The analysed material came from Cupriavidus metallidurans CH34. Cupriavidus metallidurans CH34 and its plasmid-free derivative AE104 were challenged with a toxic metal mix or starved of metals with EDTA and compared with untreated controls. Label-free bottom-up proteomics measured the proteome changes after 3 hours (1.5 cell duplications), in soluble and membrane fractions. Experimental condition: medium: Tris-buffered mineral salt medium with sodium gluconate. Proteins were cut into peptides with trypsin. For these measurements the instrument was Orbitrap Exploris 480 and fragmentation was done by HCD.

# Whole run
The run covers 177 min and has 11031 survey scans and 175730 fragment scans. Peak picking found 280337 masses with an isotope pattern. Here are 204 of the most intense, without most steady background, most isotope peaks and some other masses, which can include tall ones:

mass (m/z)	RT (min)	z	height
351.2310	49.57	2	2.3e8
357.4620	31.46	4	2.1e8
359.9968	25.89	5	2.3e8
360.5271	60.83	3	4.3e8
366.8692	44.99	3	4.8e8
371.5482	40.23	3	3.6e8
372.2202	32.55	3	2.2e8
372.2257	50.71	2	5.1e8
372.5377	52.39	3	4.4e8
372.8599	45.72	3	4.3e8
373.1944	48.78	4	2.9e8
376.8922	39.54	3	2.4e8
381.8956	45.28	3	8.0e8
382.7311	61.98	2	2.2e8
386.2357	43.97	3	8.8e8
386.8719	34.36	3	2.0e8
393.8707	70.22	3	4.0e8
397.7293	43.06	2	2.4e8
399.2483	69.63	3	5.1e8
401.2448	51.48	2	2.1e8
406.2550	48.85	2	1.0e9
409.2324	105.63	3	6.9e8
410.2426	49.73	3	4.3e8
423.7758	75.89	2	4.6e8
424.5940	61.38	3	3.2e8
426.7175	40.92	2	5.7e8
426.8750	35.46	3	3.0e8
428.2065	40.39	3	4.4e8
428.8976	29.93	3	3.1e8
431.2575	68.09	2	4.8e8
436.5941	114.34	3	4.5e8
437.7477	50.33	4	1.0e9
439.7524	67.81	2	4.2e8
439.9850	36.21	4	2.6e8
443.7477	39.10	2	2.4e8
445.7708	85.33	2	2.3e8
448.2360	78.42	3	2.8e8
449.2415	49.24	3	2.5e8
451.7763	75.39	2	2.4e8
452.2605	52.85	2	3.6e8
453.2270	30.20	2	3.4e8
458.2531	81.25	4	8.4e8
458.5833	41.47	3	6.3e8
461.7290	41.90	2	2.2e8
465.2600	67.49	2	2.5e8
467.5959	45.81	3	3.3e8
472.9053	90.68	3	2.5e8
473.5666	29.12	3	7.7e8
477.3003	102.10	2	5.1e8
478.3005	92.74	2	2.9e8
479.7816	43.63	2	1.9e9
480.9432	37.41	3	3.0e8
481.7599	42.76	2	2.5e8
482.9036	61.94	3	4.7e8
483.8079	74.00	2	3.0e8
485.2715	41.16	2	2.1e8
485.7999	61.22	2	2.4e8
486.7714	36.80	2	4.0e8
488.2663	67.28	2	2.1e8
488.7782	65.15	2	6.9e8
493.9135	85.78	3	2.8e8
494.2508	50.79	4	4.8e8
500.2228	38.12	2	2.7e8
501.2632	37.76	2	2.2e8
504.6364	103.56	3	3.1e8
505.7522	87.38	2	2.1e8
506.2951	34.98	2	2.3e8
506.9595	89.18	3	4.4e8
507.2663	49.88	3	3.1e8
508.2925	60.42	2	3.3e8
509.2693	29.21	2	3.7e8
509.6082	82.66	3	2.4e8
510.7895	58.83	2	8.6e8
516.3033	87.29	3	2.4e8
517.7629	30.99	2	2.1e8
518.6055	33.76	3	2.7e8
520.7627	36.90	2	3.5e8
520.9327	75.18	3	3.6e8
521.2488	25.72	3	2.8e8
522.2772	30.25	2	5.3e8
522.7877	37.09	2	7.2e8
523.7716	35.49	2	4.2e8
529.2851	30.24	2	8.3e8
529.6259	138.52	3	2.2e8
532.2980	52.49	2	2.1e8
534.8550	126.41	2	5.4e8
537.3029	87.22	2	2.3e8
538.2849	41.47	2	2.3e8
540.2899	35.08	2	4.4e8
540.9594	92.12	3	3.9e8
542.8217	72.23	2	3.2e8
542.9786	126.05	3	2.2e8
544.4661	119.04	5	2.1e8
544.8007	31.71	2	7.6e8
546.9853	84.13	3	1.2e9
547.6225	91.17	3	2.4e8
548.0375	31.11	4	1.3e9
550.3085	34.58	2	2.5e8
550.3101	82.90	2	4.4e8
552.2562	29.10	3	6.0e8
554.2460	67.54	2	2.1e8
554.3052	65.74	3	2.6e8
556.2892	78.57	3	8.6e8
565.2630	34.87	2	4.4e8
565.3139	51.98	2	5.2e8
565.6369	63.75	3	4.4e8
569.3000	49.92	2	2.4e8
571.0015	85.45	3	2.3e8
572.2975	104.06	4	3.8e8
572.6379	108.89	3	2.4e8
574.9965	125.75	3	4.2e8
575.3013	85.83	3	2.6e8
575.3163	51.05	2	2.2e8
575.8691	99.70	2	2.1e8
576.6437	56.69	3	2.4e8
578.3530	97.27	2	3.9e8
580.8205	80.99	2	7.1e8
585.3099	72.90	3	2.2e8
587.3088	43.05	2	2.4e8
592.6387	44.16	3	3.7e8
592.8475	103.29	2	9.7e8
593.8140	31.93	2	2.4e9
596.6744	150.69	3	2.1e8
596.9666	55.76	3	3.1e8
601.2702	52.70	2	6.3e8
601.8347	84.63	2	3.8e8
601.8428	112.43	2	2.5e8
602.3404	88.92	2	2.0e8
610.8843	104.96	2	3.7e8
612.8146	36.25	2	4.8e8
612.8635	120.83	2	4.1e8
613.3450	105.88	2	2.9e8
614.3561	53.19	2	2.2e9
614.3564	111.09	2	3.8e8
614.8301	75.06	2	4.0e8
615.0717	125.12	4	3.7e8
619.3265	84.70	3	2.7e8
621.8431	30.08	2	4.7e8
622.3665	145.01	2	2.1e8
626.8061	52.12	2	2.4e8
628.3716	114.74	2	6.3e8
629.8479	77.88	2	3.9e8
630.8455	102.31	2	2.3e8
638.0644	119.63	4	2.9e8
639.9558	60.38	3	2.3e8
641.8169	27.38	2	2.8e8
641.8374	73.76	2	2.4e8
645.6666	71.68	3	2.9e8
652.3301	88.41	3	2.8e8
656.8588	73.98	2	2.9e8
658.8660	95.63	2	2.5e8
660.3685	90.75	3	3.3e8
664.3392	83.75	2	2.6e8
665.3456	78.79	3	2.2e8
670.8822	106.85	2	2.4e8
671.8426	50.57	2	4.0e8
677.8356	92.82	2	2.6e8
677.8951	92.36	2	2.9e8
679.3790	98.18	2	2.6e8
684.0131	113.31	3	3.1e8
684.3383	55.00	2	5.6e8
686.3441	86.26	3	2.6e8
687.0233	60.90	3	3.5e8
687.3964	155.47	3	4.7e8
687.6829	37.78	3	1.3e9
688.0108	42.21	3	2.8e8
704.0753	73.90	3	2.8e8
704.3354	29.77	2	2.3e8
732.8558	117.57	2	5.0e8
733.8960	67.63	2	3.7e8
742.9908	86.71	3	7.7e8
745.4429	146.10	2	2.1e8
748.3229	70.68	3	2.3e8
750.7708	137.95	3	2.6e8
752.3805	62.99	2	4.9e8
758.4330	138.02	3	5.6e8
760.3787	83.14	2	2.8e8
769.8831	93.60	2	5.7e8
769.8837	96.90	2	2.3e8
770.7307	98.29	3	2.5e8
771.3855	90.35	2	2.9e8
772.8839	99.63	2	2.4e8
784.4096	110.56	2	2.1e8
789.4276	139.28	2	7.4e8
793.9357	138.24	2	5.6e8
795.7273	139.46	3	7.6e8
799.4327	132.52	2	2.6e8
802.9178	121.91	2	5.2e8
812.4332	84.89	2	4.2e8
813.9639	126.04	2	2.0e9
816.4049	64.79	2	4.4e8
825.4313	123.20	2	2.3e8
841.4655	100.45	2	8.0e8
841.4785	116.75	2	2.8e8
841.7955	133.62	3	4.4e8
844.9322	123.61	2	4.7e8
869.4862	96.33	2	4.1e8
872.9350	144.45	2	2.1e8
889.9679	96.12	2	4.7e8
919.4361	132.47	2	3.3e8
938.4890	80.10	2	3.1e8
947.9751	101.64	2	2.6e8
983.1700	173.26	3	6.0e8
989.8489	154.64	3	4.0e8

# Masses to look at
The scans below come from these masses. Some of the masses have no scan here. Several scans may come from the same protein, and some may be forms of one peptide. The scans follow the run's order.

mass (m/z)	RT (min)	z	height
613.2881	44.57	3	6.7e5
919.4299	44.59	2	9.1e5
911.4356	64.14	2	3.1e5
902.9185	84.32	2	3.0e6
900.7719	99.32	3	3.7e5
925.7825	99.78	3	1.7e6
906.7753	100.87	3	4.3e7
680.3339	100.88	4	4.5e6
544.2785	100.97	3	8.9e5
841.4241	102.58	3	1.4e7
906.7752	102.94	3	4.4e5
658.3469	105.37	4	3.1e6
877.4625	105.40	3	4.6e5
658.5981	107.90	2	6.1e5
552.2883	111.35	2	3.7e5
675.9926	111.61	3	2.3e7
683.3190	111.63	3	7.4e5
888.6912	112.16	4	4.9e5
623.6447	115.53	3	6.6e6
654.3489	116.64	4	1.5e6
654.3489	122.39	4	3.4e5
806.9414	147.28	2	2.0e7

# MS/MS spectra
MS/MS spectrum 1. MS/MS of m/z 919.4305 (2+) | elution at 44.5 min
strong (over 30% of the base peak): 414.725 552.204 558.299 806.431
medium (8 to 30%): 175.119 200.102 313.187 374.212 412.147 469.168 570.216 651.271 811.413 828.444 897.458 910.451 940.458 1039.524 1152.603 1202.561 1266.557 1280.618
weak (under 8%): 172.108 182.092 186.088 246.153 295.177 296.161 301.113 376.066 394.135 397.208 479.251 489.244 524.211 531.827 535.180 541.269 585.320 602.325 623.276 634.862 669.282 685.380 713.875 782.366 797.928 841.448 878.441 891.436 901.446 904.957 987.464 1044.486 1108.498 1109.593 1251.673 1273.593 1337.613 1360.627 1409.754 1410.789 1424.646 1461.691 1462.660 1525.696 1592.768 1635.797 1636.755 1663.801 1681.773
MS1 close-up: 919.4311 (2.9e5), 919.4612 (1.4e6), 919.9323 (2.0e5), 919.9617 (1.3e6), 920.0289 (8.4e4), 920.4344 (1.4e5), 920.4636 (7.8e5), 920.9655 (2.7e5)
Proposed sequence: QAITSAGTGC[Carbamidomethyl]M[Oxidation]AALDAQR (confidence 0.99)
Protein: Thioredoxin reductase (trxB, Q1LQK6)
Assigned peaks:
mz,ion
175.119,y1
374.212,y3
489.244,y4
602.325,y5
891.436,y8
1108.498,y10
1266.557,y12
1337.613,y13
1424.646,y14
1525.696,y15
200.102,b2
313.187,b3
987.464,y9-CH4SO
1044.486,y10-CH4SO
1202.561,y12-CH4SO
1273.593,y13-CH4SO
1360.627,y14-CH4SO
182.092,b2-H2O
295.177,b3-H2O
296.161,b3-NH3
397.208,b4-NH3
172.108,a2

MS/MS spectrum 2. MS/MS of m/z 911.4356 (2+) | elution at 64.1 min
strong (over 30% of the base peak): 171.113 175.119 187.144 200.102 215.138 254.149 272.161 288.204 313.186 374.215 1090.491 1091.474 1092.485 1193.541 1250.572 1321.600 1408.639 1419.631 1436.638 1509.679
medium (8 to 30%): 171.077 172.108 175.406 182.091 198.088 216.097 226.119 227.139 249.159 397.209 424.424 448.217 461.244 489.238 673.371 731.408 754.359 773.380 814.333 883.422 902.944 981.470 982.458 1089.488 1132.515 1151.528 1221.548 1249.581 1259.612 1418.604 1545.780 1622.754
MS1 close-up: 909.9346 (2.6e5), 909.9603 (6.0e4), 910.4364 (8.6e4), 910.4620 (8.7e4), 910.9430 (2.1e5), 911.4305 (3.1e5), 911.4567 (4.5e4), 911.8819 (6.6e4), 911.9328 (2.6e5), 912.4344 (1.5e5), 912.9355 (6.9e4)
Relative to scan 1, this peptide measures about 15.99 Da lighter. Recurring here: scan 1's b2, b3, y1, y3 and y4. Shifted by that mass: that scan's y10 to 1092.485, y12 to 1250.572, y13 to 1321.600, y14 to 1408.639, y15 to 1509.679.
Proposed sequence: QAITSAGTGC[Carbamidomethyl]MAALDAQR (confidence 0.99)
Protein: Thioredoxin reductase (trxB, Q1LQK6)
Assigned peaks:
mz,ion
175.119,y1
374.215,y3
489.238,y4
673.371,y6
1092.485,y10
1193.541,y11
1250.572,y12
1321.600,y13
1408.639,y14
1509.679,y15
1622.754,y16
200.102,b2
313.186,b3
182.091,b2-H2O
397.209,b4-NH3
172.108,a2
187.144,int. IT-CO
198.088,int. SAG-H2O
215.138,int. IT
216.097,int. SAG

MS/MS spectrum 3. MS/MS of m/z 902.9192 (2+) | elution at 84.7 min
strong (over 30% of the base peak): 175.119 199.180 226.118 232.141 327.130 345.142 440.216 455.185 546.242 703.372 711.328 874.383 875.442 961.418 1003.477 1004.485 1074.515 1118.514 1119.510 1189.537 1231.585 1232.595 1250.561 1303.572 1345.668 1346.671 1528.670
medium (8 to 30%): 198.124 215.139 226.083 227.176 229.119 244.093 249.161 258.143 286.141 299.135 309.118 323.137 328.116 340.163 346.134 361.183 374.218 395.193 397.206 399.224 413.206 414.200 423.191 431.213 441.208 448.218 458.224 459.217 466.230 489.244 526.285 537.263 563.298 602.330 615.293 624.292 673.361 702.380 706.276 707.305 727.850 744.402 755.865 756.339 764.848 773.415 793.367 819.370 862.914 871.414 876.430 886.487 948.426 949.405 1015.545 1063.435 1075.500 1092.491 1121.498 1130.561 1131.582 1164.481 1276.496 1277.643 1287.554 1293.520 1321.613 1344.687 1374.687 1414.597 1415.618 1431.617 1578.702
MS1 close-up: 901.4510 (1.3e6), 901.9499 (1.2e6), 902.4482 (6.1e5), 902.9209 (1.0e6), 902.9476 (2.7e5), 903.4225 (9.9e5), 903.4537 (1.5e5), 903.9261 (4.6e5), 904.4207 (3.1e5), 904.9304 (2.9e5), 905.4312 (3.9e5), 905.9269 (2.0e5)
Relative to scan 2, this peptide measures about 17.03 Da lighter. Recurring here: that scan's y1, y3, y4, y6, y10, y12 and y13.
Proposed sequence: [Gln->pyro-Glu]-QAITSAGTGC[Carbamidomethyl]MAALDAQR (confidence 0.99)
Protein: Thioredoxin reductase (trxB, Q1LQK6)
Assigned peaks:
mz,ion
175.119,y1
374.218,y3
489.244,y4
602.330,y5
673.361,y6
744.402,y7
875.442,y8
1092.491,y10
1250.561,y12
1321.613,y13
397.206,b4
1431.617,b15
1303.572,y13-H2O
466.230,b5-H2O
537.263,b6-H2O
1414.597,b15-NH3
Probable co-eluting peptide: ENTIIIDGAGDASAIEGR (2+), giving y2 232.141, b2 244.093, b3 345.142, y3 361.183, b4 458.224, y7 703.372, y11 1003.477, y12 1118.514, y13 1231.585

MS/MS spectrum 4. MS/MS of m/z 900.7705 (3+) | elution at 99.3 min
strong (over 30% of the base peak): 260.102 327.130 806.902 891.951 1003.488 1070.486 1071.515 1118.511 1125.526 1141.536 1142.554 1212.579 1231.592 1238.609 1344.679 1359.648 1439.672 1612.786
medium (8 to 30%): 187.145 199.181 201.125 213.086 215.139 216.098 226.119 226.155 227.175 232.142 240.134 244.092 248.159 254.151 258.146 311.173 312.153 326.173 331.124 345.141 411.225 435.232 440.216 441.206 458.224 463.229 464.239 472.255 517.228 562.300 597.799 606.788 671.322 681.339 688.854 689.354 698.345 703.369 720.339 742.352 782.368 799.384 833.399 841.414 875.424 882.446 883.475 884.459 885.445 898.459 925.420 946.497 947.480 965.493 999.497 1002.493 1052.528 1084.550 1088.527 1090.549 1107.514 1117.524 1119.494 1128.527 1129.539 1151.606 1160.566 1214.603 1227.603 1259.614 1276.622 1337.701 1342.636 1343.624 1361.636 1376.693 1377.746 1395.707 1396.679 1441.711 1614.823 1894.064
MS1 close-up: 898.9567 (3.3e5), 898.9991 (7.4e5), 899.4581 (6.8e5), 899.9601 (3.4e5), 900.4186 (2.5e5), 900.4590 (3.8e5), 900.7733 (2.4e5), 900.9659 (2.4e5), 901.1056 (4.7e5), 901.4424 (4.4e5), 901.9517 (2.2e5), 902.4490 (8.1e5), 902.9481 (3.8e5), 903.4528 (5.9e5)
Proposed sequence: SGLSGDATATNIPGVFAAGDVQD[Dehydrated]HVYR (confidence 0.35)
Protein: Thioredoxin reductase (trxB, Q1LQK6), if the peptide is right
Assigned peaks:
mz,ion
671.322,y5
799.384,y6
898.459,y7
1070.486,y9
1141.536,y10
1212.579,y11
606.788,y11 2+
1359.648,y12
1612.786,y15
806.902,y15 2+
258.146,b3
517.228,b6
1088.527,b12
782.368,y6-NH3
1342.636,y12-NH3
1441.711,y13-NH3
240.134,b3-H2O
1071.515,b12-NH3
244.092,int. GDA
254.151,int. PGV
331.124,int. SGDA
345.141,int. GDAT
472.255,int. PGVFA

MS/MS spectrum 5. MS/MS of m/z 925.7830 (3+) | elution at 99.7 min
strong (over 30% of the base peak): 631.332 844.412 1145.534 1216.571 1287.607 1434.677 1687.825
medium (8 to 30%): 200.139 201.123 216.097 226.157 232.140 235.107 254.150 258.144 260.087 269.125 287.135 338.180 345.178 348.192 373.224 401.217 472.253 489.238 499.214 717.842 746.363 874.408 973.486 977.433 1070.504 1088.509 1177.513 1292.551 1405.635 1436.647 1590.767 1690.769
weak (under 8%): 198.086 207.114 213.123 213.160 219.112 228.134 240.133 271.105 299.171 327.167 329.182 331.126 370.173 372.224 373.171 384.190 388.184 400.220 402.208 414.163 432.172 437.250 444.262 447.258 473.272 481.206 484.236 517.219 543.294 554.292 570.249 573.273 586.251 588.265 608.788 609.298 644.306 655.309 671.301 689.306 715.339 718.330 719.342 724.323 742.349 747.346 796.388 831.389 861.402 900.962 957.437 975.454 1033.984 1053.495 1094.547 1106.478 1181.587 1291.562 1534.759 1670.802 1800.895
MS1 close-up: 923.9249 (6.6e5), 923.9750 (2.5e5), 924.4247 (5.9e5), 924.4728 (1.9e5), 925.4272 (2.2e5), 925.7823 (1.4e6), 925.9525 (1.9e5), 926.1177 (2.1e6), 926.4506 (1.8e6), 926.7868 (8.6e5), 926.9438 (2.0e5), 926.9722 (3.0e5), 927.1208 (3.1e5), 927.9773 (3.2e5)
Proposed sequence: SGLSGDATATNIPGVFAAGDVQDH[Carbamidomethyl]VYR (confidence 0.90)
Protein: Thioredoxin reductase (trxB, Q1LQK6)
Assigned peaks:
mz,ion
338.180,y2
437.250,y3
631.332,y4
746.363,y5
874.408,y6
973.486,y7
1145.534,y9
573.273,y9 2+
1216.571,y10
608.788,y10 2+
1287.607,y11
644.306,y11 2+
1434.677,y12
717.842,y12 2+
1590.767,y14
844.412,y15 2+
1800.895,y16
900.962,y16 2+
1094.547,y20 2+
258.144,b3
345.178,b4
517.219,b6
588.265,b7
689.306,b8
861.402,b10
975.454,b11
1088.509,b12
1687.825,b19
240.133,b3-H2O
327.167,b4-H2O
384.190,b5-H2O
499.214,b6-H2O
570.249,b7-H2O
671.301,b8-H2O
742.349,b9-H2O
957.437,b11-H2O
1070.504,b12-H2O
1670.802,b19-NH3
198.086,int. TN-H2O
200.139,int. NI-CO
201.123,int. LS
216.097,int. TN
219.112,int. FA
228.134,int. NI
254.150,int. PGV
260.087,int. SGD
269.125,int. ATN-H2O
287.135,int. ATN
329.182,int. TNI
331.126,int. SGDA
373.171,int. LSGD
388.184,int. TATN
400.220,int. ATNI
401.217,int. PGVF
472.253,int. PGVFA
543.294,int. PGVFAA

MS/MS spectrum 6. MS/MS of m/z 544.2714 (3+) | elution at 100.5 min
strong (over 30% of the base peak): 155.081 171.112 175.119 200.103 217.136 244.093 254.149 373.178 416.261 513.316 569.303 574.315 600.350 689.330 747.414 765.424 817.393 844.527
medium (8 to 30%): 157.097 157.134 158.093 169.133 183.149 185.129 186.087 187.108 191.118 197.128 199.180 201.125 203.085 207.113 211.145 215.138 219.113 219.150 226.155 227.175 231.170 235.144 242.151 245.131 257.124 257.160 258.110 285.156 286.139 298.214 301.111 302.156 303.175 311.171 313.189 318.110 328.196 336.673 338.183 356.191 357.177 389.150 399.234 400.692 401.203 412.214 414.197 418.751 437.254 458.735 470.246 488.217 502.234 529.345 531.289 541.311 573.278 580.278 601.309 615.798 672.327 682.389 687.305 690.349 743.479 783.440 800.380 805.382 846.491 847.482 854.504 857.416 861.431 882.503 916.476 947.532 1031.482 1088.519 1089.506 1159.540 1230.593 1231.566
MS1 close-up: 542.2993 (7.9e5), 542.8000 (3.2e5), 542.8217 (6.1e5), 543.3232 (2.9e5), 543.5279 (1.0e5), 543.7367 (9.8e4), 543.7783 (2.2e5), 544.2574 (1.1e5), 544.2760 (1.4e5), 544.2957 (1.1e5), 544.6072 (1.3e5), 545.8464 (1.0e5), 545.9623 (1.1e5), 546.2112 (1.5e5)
Proposed sequence: PGVFAAGDVQDHVYR (confidence 0.99)
Protein: Thioredoxin reductase (trxB, Q1LQK6)
Assigned peaks:
mz,ion
175.119,y1
338.183,y2
437.254,y3
574.315,y4
689.330,y5
817.393,y6
916.476,y7
458.735,y7 2+
1031.482,y8
1088.519,y9
1159.540,y10
580.278,y10 2+
1230.593,y11
615.798,y11 2+
155.081,b2
254.149,b3
158.093,y1-NH3
800.380,y6-NH3
400.692,y6-NH3 2+
226.155,a3
200.103,int. AAG
244.093,int. AGD

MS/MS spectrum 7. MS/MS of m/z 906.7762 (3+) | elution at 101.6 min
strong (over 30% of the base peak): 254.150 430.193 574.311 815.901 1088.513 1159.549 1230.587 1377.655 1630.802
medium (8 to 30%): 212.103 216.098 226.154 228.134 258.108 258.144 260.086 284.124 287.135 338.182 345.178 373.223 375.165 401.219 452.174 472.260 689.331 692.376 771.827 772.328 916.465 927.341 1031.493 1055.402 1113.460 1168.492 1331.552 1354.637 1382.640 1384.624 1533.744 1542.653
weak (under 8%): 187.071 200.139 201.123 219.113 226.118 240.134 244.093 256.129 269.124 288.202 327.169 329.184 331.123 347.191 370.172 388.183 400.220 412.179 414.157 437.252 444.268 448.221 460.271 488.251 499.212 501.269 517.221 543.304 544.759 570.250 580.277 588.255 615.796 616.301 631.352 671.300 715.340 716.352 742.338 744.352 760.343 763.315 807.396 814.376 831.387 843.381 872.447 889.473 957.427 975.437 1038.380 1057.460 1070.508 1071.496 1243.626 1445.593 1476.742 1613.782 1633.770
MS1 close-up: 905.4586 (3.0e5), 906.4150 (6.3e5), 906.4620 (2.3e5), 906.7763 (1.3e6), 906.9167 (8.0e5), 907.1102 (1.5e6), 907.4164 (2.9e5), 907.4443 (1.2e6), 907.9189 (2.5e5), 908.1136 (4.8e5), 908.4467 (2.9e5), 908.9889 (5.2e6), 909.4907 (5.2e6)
Against scan 5, the neutral mass is about 57.02 Da lighter. The peaks in common include scan 5's b3, b4, b6, b7, b11, b12, y2 and y3. Moved by the same mass, divided by the ion's charge: that scan's b19 to 1630.802 (b18 here), y4 to 574.311, y5 to 689.331, y7 to 916.465, y9 2+ to 544.759.
Proposed sequence: SGLSGDATATNIPGVFAAGDVQDHVYR (confidence 0.99)
Protein: Thioredoxin reductase (trxB, Q1LQK6)
Assigned peaks:
mz,ion
338.182,y2
437.252,y3
574.311,y4
689.331,y5
916.465,y7
1031.493,y8
544.759,y9 2+
1159.549,y10
580.277,y10 2+
1230.587,y11
615.796,y11 2+
1377.655,y12
1476.742,y13
1533.744,y14
815.901,y15 2+
872.447,y16 2+
258.144,b3
345.178,b4
517.221,b6
588.255,b7
760.343,b9
975.437,b11
1088.513,b12
1630.802,b18
807.396,y15-NH3 2+
240.134,b3-H2O
327.169,b4-H2O
499.212,b6-H2O
570.250,b7-H2O
671.300,b8-H2O
742.338,b9-H2O
843.381,b10-H2O
957.427,b11-H2O
1070.508,b12-H2O
1071.496,b12-NH3
1613.782,b18-NH3
187.071,int. DA
200.139,int. NI-CO
201.123,int. LS
216.098,int. TN
219.113,int. FA
228.134,int. NI
244.093,int. QD
254.150,int. PGV
260.086,int. SGD
269.124,int. ATN-H2O
287.135,int. ATN
329.184,int. TNI
331.123,int. SGDA
388.183,int. TATN
400.220,int. ATNI
401.219,int. PGVF
616.301,y11 2+ 13C

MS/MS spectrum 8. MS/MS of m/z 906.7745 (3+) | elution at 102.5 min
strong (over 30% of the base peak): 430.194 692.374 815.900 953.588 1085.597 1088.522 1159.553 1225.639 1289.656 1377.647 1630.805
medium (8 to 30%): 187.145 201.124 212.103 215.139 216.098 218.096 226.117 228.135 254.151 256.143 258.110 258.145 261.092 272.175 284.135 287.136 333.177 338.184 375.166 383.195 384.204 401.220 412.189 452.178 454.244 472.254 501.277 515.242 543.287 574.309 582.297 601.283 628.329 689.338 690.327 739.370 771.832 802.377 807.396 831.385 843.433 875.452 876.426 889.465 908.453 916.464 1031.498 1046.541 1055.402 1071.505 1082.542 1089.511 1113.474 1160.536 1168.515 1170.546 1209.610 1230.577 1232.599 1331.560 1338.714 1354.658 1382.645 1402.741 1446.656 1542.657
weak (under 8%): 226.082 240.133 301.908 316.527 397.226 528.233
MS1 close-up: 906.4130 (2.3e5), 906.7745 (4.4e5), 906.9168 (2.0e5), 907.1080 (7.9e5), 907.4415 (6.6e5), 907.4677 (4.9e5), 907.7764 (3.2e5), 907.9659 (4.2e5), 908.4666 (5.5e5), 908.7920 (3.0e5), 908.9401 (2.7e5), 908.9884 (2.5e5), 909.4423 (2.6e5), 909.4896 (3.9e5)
Same precursor as scan 7. Shared peaks include that scan's y4, y5, y7, y8, y10, y11, y12 and y15 2+.
Proposed sequence: SGLSGDATATNIPGVFAAGDVQDHVYR (confidence 0.90)
Protein: Thioredoxin reductase (trxB, Q1LQK6)
Assigned peaks:
mz,ion
338.184,y2
574.309,y4
689.338,y5
916.464,y7
1031.498,y8
1159.553,y10
1230.577,y11
1377.647,y12
815.900,y15 2+
258.145,b3
1088.522,b12
1630.805,b18
807.396,y15-NH3 2+
240.133,b3-H2O
1071.505,b12-NH3
254.151,int. PGV
287.136,int. ATN
401.220,int. PGVF
472.254,int. PGVFA
Probable co-eluting peptide: GAPWLGM[Oxidation]PVADVSTLQR (2+), giving b3 226.117, y10 1085.597, y12 1289.656, y13 1402.741

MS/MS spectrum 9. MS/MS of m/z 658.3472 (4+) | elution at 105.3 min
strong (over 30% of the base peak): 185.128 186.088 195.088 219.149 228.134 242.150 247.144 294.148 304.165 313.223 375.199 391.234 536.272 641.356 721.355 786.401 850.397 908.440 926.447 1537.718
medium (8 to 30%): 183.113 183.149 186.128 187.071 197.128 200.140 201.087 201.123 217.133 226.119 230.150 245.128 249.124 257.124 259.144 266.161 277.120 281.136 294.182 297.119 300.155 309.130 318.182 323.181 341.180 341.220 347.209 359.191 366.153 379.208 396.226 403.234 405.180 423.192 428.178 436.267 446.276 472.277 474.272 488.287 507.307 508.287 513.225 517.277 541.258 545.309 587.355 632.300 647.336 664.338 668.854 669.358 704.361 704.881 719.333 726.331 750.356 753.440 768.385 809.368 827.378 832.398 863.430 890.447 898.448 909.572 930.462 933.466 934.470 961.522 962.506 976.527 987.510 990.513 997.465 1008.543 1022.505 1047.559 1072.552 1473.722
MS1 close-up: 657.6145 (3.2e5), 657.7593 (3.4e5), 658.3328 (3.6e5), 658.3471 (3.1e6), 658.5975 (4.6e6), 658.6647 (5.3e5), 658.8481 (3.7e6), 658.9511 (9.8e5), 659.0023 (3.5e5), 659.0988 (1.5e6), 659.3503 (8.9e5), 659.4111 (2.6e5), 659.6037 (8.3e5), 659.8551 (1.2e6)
Proposed sequence: LAGVFVAIGHKPNTDLFEGQLEM[Oxidation]K (confidence 0.99)
Protein: Thioredoxin reductase (trxB, Q1LQK6)
Assigned peaks:
mz,ion
294.148,y2
423.192,y3
536.272,y4
664.338,y5
721.355,y6
850.397,y7
997.465,y8
1537.718,y13
1022.505,y18 2+
185.128,b2
242.150,b3
341.220,b4
488.287,b5
587.355,b6
545.309,b16 3+
230.150,y2-CH4SO
277.120,y2-NH3
359.191,y3-CH4SO
405.180,y3-H2O
472.277,y4-CH4SO
786.401,y7-CH4SO
933.466,y8-CH4SO
1473.722,y13-CH4SO
990.513,y18-CH4SO 2+
474.272,b10-H2O 2+
313.223,a4
228.134,int. AGV
304.165,int. GVF
318.182,int. FVA
323.181,int. GHK
379.208,int. AIGH
403.234,int. GVFV
428.178,int. PNTD
436.267,int. IGHK
541.258,int. PNTDL
934.470,y8-CH4SO 13C

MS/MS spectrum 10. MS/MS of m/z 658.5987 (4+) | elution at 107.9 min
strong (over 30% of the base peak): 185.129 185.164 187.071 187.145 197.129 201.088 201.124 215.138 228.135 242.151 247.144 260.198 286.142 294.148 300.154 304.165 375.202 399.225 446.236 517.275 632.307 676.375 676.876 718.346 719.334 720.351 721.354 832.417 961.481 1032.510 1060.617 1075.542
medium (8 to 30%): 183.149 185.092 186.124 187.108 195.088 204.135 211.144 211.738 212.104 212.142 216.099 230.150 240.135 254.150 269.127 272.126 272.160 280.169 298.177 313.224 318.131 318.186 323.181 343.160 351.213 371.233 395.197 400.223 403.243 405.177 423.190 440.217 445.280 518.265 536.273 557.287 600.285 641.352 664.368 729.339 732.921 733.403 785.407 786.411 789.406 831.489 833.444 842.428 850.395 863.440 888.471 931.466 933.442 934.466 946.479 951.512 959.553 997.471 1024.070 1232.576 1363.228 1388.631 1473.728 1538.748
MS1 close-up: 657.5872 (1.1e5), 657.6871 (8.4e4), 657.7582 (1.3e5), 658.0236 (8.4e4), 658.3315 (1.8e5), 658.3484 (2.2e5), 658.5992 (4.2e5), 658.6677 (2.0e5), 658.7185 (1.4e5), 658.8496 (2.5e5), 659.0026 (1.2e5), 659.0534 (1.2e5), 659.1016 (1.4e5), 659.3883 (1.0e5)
Proposed sequence: LAGVFVAIGHKPNTDLFEGQLEM[Oxidation]K isolated at M+1 (confidence 0.90)
Protein: Thioredoxin reductase (trxB, Q1LQK6)
Assigned peaks:
mz,ion
294.148,y2
423.190,y3
536.273,y4
721.354,y6
850.395,y7
997.471,y8
185.129,b2
242.151,b3
230.150,y2-CH4SO
405.177,y3-H2O
518.265,y4-H2O
1473.728,y13-CH4SO

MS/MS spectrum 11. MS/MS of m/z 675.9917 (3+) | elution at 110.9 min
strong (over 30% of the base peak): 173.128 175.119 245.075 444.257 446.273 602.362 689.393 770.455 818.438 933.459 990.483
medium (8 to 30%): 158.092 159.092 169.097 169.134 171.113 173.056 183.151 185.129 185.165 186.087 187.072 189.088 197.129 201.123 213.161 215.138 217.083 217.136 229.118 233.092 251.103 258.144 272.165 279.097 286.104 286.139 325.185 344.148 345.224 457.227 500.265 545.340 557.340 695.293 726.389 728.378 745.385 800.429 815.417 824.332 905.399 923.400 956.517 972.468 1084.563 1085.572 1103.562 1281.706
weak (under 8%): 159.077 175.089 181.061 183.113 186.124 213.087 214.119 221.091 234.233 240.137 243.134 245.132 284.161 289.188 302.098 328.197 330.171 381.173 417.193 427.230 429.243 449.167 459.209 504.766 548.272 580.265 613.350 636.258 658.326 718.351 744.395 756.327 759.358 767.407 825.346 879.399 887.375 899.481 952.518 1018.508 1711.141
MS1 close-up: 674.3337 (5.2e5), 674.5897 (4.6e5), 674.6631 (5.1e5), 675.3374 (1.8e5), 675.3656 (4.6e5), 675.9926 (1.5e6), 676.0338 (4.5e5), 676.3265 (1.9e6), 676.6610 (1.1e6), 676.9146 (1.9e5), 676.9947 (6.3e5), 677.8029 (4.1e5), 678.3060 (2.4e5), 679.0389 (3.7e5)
Proposed sequence: YDSTLDEVLGDESGVTGLR (confidence 0.99)
Protein: Thioredoxin reductase (trxB, Q1LQK6)
Assigned peaks:
mz,ion
175.119,y1
345.224,y3
446.273,y4
545.340,y5
602.362,y6
689.393,y7
818.438,y8
933.459,y9
990.483,y10
1103.562,y11
279.097,b2
580.265,b5
695.293,b6
824.332,b7
923.400,b8
158.092,y1-NH3
328.197,y3-NH3
429.243,y4-NH3
800.429,y8-H2O
972.468,y10-H2O
449.167,b4-H2O
251.103,a2
159.077,int. TG
171.113,int. LG
173.056,int. GD
185.165,int. VL-CO
189.088,int. ST
197.129,int. TL-H2O
213.161,int. VL
215.138,int. TL
217.083,int. ES
229.118,int. LD
245.075,int. DE
286.139,int. LGD
302.098,int. GDE
457.227,int. LDEV
459.209,int. TLDE
Probable co-eluting peptide: TVGIMLEPVQGEGGVIPATR (3+), giving b2 201.123, b3 258.144, y4 444.257, y5 557.340, b7 744.395, y8 770.455, y10 956.517

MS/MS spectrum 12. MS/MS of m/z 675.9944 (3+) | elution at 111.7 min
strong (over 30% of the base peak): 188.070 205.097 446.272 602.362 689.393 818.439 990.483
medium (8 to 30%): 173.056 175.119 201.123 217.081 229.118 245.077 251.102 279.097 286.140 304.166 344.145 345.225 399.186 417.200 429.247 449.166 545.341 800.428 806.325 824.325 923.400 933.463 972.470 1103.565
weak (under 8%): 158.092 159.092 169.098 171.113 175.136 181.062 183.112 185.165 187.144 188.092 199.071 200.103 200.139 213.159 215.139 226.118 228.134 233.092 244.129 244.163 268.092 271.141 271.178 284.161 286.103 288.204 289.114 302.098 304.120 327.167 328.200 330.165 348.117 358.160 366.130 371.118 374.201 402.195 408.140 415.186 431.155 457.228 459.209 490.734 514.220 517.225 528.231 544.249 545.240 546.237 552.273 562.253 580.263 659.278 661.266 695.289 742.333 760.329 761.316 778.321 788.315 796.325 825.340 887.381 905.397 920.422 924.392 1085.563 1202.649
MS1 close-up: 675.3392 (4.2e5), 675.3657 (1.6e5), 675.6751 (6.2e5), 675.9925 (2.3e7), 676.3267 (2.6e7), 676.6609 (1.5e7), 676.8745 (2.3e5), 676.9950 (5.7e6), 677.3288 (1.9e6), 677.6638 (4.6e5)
Same precursor as scan 11. Shared peaks include that scan's y4, y5, y6, y7, y8, y9, y10 and y11.
Proposed sequence: YDSTLDEVLGDESGVTGLR (confidence 0.99)
Protein: Thioredoxin reductase (trxB, Q1LQK6)
Assigned peaks:
mz,ion
175.119,y1
288.204,y2
345.225,y3
446.272,y4
545.341,y5
602.362,y6
689.393,y7
818.439,y8
933.463,y9
990.483,y10
1103.565,y11
1202.649,y12
279.097,b2
366.130,b3
580.263,b5
695.289,b6
824.325,b7
923.400,b8
158.092,y1-NH3
271.178,y2-NH3
328.200,y3-NH3
429.247,y4-NH3
800.428,y8-H2O
972.470,y10-H2O
1085.563,y11-H2O
348.117,b3-H2O
449.166,b4-H2O
562.253,b5-H2O
806.325,b7-H2O
905.397,b8-H2O
251.102,a2
171.113,int. LG
173.056,int. GD
183.112,int. VT-H2O
185.165,int. VL-CO
187.144,int. TL-CO
199.071,int. ES-H2O
201.123,int. VT
213.159,int. VL
215.139,int. TL
217.081,int. ES
226.118,int. SGV-H2O
229.118,int. LD
244.129,int. SGV
245.077,int. DE
286.140,int. LGD
302.098,int. GDE
330.165,int. TLD
344.145,int. DEV
358.160,int. LDE
415.186,int. LGDE
417.200,int. DSTL
457.228,int. LDEV
459.209,int. TLDE

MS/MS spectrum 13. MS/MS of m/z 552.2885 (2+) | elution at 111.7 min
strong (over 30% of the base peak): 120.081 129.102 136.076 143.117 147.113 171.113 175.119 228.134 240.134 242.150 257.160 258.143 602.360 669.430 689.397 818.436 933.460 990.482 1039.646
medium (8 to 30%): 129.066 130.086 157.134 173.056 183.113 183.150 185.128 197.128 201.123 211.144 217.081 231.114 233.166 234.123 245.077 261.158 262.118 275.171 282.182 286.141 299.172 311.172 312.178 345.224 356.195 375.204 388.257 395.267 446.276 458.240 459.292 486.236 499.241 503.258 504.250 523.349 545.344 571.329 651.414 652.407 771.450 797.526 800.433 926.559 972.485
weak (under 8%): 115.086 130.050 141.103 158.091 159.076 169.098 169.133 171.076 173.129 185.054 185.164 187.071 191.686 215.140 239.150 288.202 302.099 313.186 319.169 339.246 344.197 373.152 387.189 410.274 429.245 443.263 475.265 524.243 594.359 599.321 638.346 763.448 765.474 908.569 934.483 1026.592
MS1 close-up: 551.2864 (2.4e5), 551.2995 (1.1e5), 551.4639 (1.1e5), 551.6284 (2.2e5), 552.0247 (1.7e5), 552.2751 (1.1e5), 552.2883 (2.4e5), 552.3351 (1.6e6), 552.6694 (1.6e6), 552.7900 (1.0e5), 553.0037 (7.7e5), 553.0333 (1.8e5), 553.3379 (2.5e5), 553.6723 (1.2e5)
Compared with scan 11, this peptide measures about 922.39 Da lighter. The peaks in common include that scan's y3, y4, y5, y6, y7, y8, y9 and y10.
Proposed sequence: LGDESGVTGLR (confidence 0.99)
Protein: Thioredoxin reductase (trxB, Q1LQK6)
Assigned peaks:
mz,ion
175.119,y1
288.202,y2
345.224,y3
446.276,y4
545.344,y5
602.360,y6
689.397,y7
818.436,y8
933.460,y9
990.482,y10
171.113,b2
286.141,b3
158.091,y1-NH3
429.245,y4-NH3
800.433,y8-H2O
972.485,y10-H2O
143.117,a2
258.143,a3
302.099,int. GDE

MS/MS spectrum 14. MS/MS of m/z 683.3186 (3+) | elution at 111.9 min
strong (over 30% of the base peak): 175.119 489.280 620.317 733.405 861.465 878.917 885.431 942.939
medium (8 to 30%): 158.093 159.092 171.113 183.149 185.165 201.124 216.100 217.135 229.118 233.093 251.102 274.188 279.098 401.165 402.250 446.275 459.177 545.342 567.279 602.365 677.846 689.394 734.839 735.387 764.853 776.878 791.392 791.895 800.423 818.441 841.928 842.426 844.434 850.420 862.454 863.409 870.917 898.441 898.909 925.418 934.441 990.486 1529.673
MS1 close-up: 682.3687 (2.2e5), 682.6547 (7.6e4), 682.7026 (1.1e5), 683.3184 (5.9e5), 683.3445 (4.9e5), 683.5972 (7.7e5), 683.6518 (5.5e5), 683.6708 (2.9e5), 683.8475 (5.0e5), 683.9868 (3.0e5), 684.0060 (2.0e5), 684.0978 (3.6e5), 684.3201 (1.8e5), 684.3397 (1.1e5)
Relative to scan 12, this peptide measures about 21.97 Da heavier. Shared peaks include that scan's b2, y1, y4, y5, y6, y7, y8 and y10.
Proposed sequence: YDSTLDEVLGDESGVTGLR with a sodium ion in place of a proton (+21.982 Da) (unlocalised) (confidence 0.90)
Protein: Thioredoxin reductase (trxB, Q1LQK6)
Assigned peaks:
mz,ion
175.119,y1
446.275,y4
545.342,y5
602.365,y6
689.394,y7
818.441,y8
990.486,y10
734.839,y14 2+
791.392,y15 2+
841.928,y16 2+
885.431,y17 2+
942.939,y18 2+
279.098,b2
158.093,y1-NH3
800.423,y8-H2O
934.441,y18-NH3 2+
251.102,a2
791.895,y15 2+ 13C
842.426,y16 2+ 13C

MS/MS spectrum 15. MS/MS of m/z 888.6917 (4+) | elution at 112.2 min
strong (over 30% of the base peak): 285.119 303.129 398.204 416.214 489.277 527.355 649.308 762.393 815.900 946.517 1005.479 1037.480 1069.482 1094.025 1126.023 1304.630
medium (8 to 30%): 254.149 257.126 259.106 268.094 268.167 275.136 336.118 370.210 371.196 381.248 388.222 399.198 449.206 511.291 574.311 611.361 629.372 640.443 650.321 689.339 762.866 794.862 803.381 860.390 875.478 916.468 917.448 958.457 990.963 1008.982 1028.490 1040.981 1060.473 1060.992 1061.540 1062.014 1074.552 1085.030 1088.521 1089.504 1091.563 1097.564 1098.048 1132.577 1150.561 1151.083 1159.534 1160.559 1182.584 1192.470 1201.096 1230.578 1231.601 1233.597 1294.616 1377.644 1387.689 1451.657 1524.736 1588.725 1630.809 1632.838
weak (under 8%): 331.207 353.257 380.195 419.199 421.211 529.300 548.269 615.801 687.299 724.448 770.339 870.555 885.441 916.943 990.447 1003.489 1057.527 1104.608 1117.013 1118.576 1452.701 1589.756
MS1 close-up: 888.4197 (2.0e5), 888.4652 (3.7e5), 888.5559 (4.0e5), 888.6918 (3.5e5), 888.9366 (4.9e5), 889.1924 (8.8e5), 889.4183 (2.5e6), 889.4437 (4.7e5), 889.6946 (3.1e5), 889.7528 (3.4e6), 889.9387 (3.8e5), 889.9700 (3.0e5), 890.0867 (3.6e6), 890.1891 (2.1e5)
Proposed sequence: NGYIVTK[Carboxymethyl]SGLSGDATATNIPGVFAAGDVQDHVYR (confidence 0.35)
Protein: Thioredoxin reductase (trxB, Q1LQK6), if the peptide is right
Assigned peaks:
mz,ion
574.311,y4
689.339,y5
916.468,y7
1088.521,y9
1159.534,y10
1230.578,y11
615.801,y11 2+
1377.644,y12
1630.809,y15
815.900,y15 2+
1452.701,y28 2+
1091.563,b10
1057.527,y20-NH3 2+
1150.561,y22-NH3 2+
1074.552,b10-NH3

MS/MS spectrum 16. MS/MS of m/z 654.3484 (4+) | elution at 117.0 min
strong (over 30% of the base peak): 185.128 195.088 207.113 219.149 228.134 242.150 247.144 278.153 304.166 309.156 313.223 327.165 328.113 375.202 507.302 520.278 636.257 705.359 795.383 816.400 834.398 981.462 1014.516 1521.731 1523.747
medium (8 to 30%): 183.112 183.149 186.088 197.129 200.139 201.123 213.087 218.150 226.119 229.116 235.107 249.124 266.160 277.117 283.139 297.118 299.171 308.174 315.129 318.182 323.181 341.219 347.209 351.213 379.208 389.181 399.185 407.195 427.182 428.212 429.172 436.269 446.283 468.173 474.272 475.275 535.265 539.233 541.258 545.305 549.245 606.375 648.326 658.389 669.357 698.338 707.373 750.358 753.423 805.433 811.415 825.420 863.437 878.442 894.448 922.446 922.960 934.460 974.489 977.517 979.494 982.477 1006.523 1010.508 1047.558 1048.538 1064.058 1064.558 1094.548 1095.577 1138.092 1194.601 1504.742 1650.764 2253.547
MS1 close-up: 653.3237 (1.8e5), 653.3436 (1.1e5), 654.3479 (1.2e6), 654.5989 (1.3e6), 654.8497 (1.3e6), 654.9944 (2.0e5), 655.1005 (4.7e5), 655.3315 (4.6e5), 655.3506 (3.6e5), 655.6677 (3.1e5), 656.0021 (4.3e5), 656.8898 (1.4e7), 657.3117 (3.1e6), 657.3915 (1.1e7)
Against scan 9, the neutral mass is about 16.00 Da lighter. Recurring here: scan 9's b2, b3, b4 and b16 3+. Moved by the same mass: that scan's y2 to 278.153, y3 to 407.195, y4 to 520.278, y6 to 705.359, y7 to 834.398.
Proposed sequence: LAGVFVAIGHKPNTDLFEGQLEMK (confidence 0.99)
Protein: Thioredoxin reductase (trxB, Q1LQK6)
Assigned peaks:
mz,ion
278.153,y2
407.195,y3
520.278,y4
648.326,y5
705.359,y6
834.398,y7
981.462,y8
1094.548,y9
1521.731,y13
825.420,y14 2+
922.446,y16 2+
1014.516,y18 2+
1064.058,y19 2+
185.128,b2
242.150,b3
341.219,b4
658.389,b7
545.305,b16 3+
389.181,y3-H2O
816.400,y7-H2O
474.272,b10-H2O 2+
1095.577,b21-H2O 2+
313.223,a4
228.134,int. AGV
297.118,int. EGQ-H2O
299.171,int. GQL
304.166,int. GVF
308.174,int. IGH
315.129,int. EGQ
318.182,int. FVA
323.181,int. GHK
375.202,int. AGVF
379.208,int. AIGH
428.212,int. EGQL
436.269,int. IGHK
541.258,int. PNTDL
1064.558,y19 2+ 13C

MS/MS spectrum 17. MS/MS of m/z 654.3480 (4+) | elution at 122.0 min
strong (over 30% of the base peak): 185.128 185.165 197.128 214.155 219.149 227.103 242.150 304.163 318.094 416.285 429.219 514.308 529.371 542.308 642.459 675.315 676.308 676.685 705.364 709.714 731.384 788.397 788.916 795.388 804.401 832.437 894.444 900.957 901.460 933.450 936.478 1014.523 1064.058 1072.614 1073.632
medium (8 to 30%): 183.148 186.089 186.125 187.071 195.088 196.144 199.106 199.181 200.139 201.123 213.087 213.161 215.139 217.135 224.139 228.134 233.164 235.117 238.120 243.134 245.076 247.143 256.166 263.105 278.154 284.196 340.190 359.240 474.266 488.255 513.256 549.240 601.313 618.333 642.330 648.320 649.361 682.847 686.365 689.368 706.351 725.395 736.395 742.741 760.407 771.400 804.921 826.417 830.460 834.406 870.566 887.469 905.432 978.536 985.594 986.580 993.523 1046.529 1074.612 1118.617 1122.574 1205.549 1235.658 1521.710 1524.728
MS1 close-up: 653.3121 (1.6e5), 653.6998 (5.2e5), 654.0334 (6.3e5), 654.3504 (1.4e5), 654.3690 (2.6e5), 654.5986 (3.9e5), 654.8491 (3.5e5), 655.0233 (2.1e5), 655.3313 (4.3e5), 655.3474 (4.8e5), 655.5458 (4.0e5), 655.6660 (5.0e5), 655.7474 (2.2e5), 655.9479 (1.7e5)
The same precursor as scan 16, but 5 min later. The peaks in common include scan 16's b2, b3, y2, y6, y7, y13, y18 2+ and y19 2+.
Proposed sequence: LAGVFVAIGHKPNTDLFEGQLEMK (confidence 0.90)
Protein: Thioredoxin reductase (trxB, Q1LQK6)
Assigned peaks:
mz,ion
278.154,y2
705.364,y6
834.406,y7
1521.710,y13
1014.523,y18 2+
676.685,y18 3+
1064.058,y19 2+
709.714,y19 3+
185.128,b2
242.150,b3
224.139,b3-H2O
214.155,a3
Probable co-eluting peptide: KVM[Oxidation]DAGGLVSDDIIIGLVK (3+), giving y4 416.285, y5 529.371, y6 642.459, b7 675.315, b8 788.397, y8 870.566, b9 887.469, y9 985.594

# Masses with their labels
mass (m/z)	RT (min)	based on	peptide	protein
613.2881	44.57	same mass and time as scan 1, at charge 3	QAITSAGTGC[Carbamidomethyl]M[Oxidation]AALDAQR	trxB
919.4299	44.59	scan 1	QAITSAGTGC[Carbamidomethyl]M[Oxidation]AALDAQR	trxB
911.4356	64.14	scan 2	QAITSAGTGC[Carbamidomethyl]MAALDAQR	trxB
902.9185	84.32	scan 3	[Gln->pyro-Glu]-QAITSAGTGC[Carbamidomethyl]MAALDAQR	trxB
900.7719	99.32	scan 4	SGLSGDATATNIPGVFAAGDVQD[Dehydrated]HVYR (only a guess)	trxB, if the peptide is right
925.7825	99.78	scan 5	SGLSGDATATNIPGVFAAGDVQDH[Carbamidomethyl]VYR	trxB
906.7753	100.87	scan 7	SGLSGDATATNIPGVFAAGDVQDHVYR	trxB
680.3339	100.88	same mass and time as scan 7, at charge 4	SGLSGDATATNIPGVFAAGDVQDHVYR	trxB
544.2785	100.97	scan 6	PGVFAAGDVQDHVYR	trxB
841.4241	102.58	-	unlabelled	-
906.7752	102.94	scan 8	SGLSGDATATNIPGVFAAGDVQDHVYR	trxB
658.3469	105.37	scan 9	LAGVFVAIGHKPNTDLFEGQLEM[Oxidation]K	trxB
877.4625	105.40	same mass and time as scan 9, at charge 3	LAGVFVAIGHKPNTDLFEGQLEM[Oxidation]K	trxB
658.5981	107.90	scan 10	LAGVFVAIGHKPNTDLFEGQLEM[Oxidation]K isolated at M+1	trxB
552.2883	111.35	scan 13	LGDESGVTGLR	trxB
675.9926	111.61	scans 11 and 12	YDSTLDEVLGDESGVTGLR	trxB
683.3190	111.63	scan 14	YDSTLDEVLGDESGVTGLR with a sodium ion in place of a proton (+21.982 Da); the site is not settled	trxB
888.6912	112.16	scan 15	NGYIVTK[Carboxymethyl]SGLSGDATATNIPGVFAAGDVQDHVYR (only a guess)	trxB, if the peptide is right
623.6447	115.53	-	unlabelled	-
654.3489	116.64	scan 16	LAGVFVAIGHKPNTDLFEGQLEMK	trxB
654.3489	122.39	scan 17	LAGVFVAIGHKPNTDLFEGQLEMK	trxB
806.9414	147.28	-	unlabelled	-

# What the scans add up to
- Scans 1, 2, 3, 5, 6, 7, 8, 9, 10, 11, 12, 13, 14, 16 and 17: 6 peptides of Thioredoxin reductase (trxB, Q1LQK6). These scans cover residues 203-221, 236-259 and 267-311 of its 317 residues. Scans 4 and 15 may belong here too.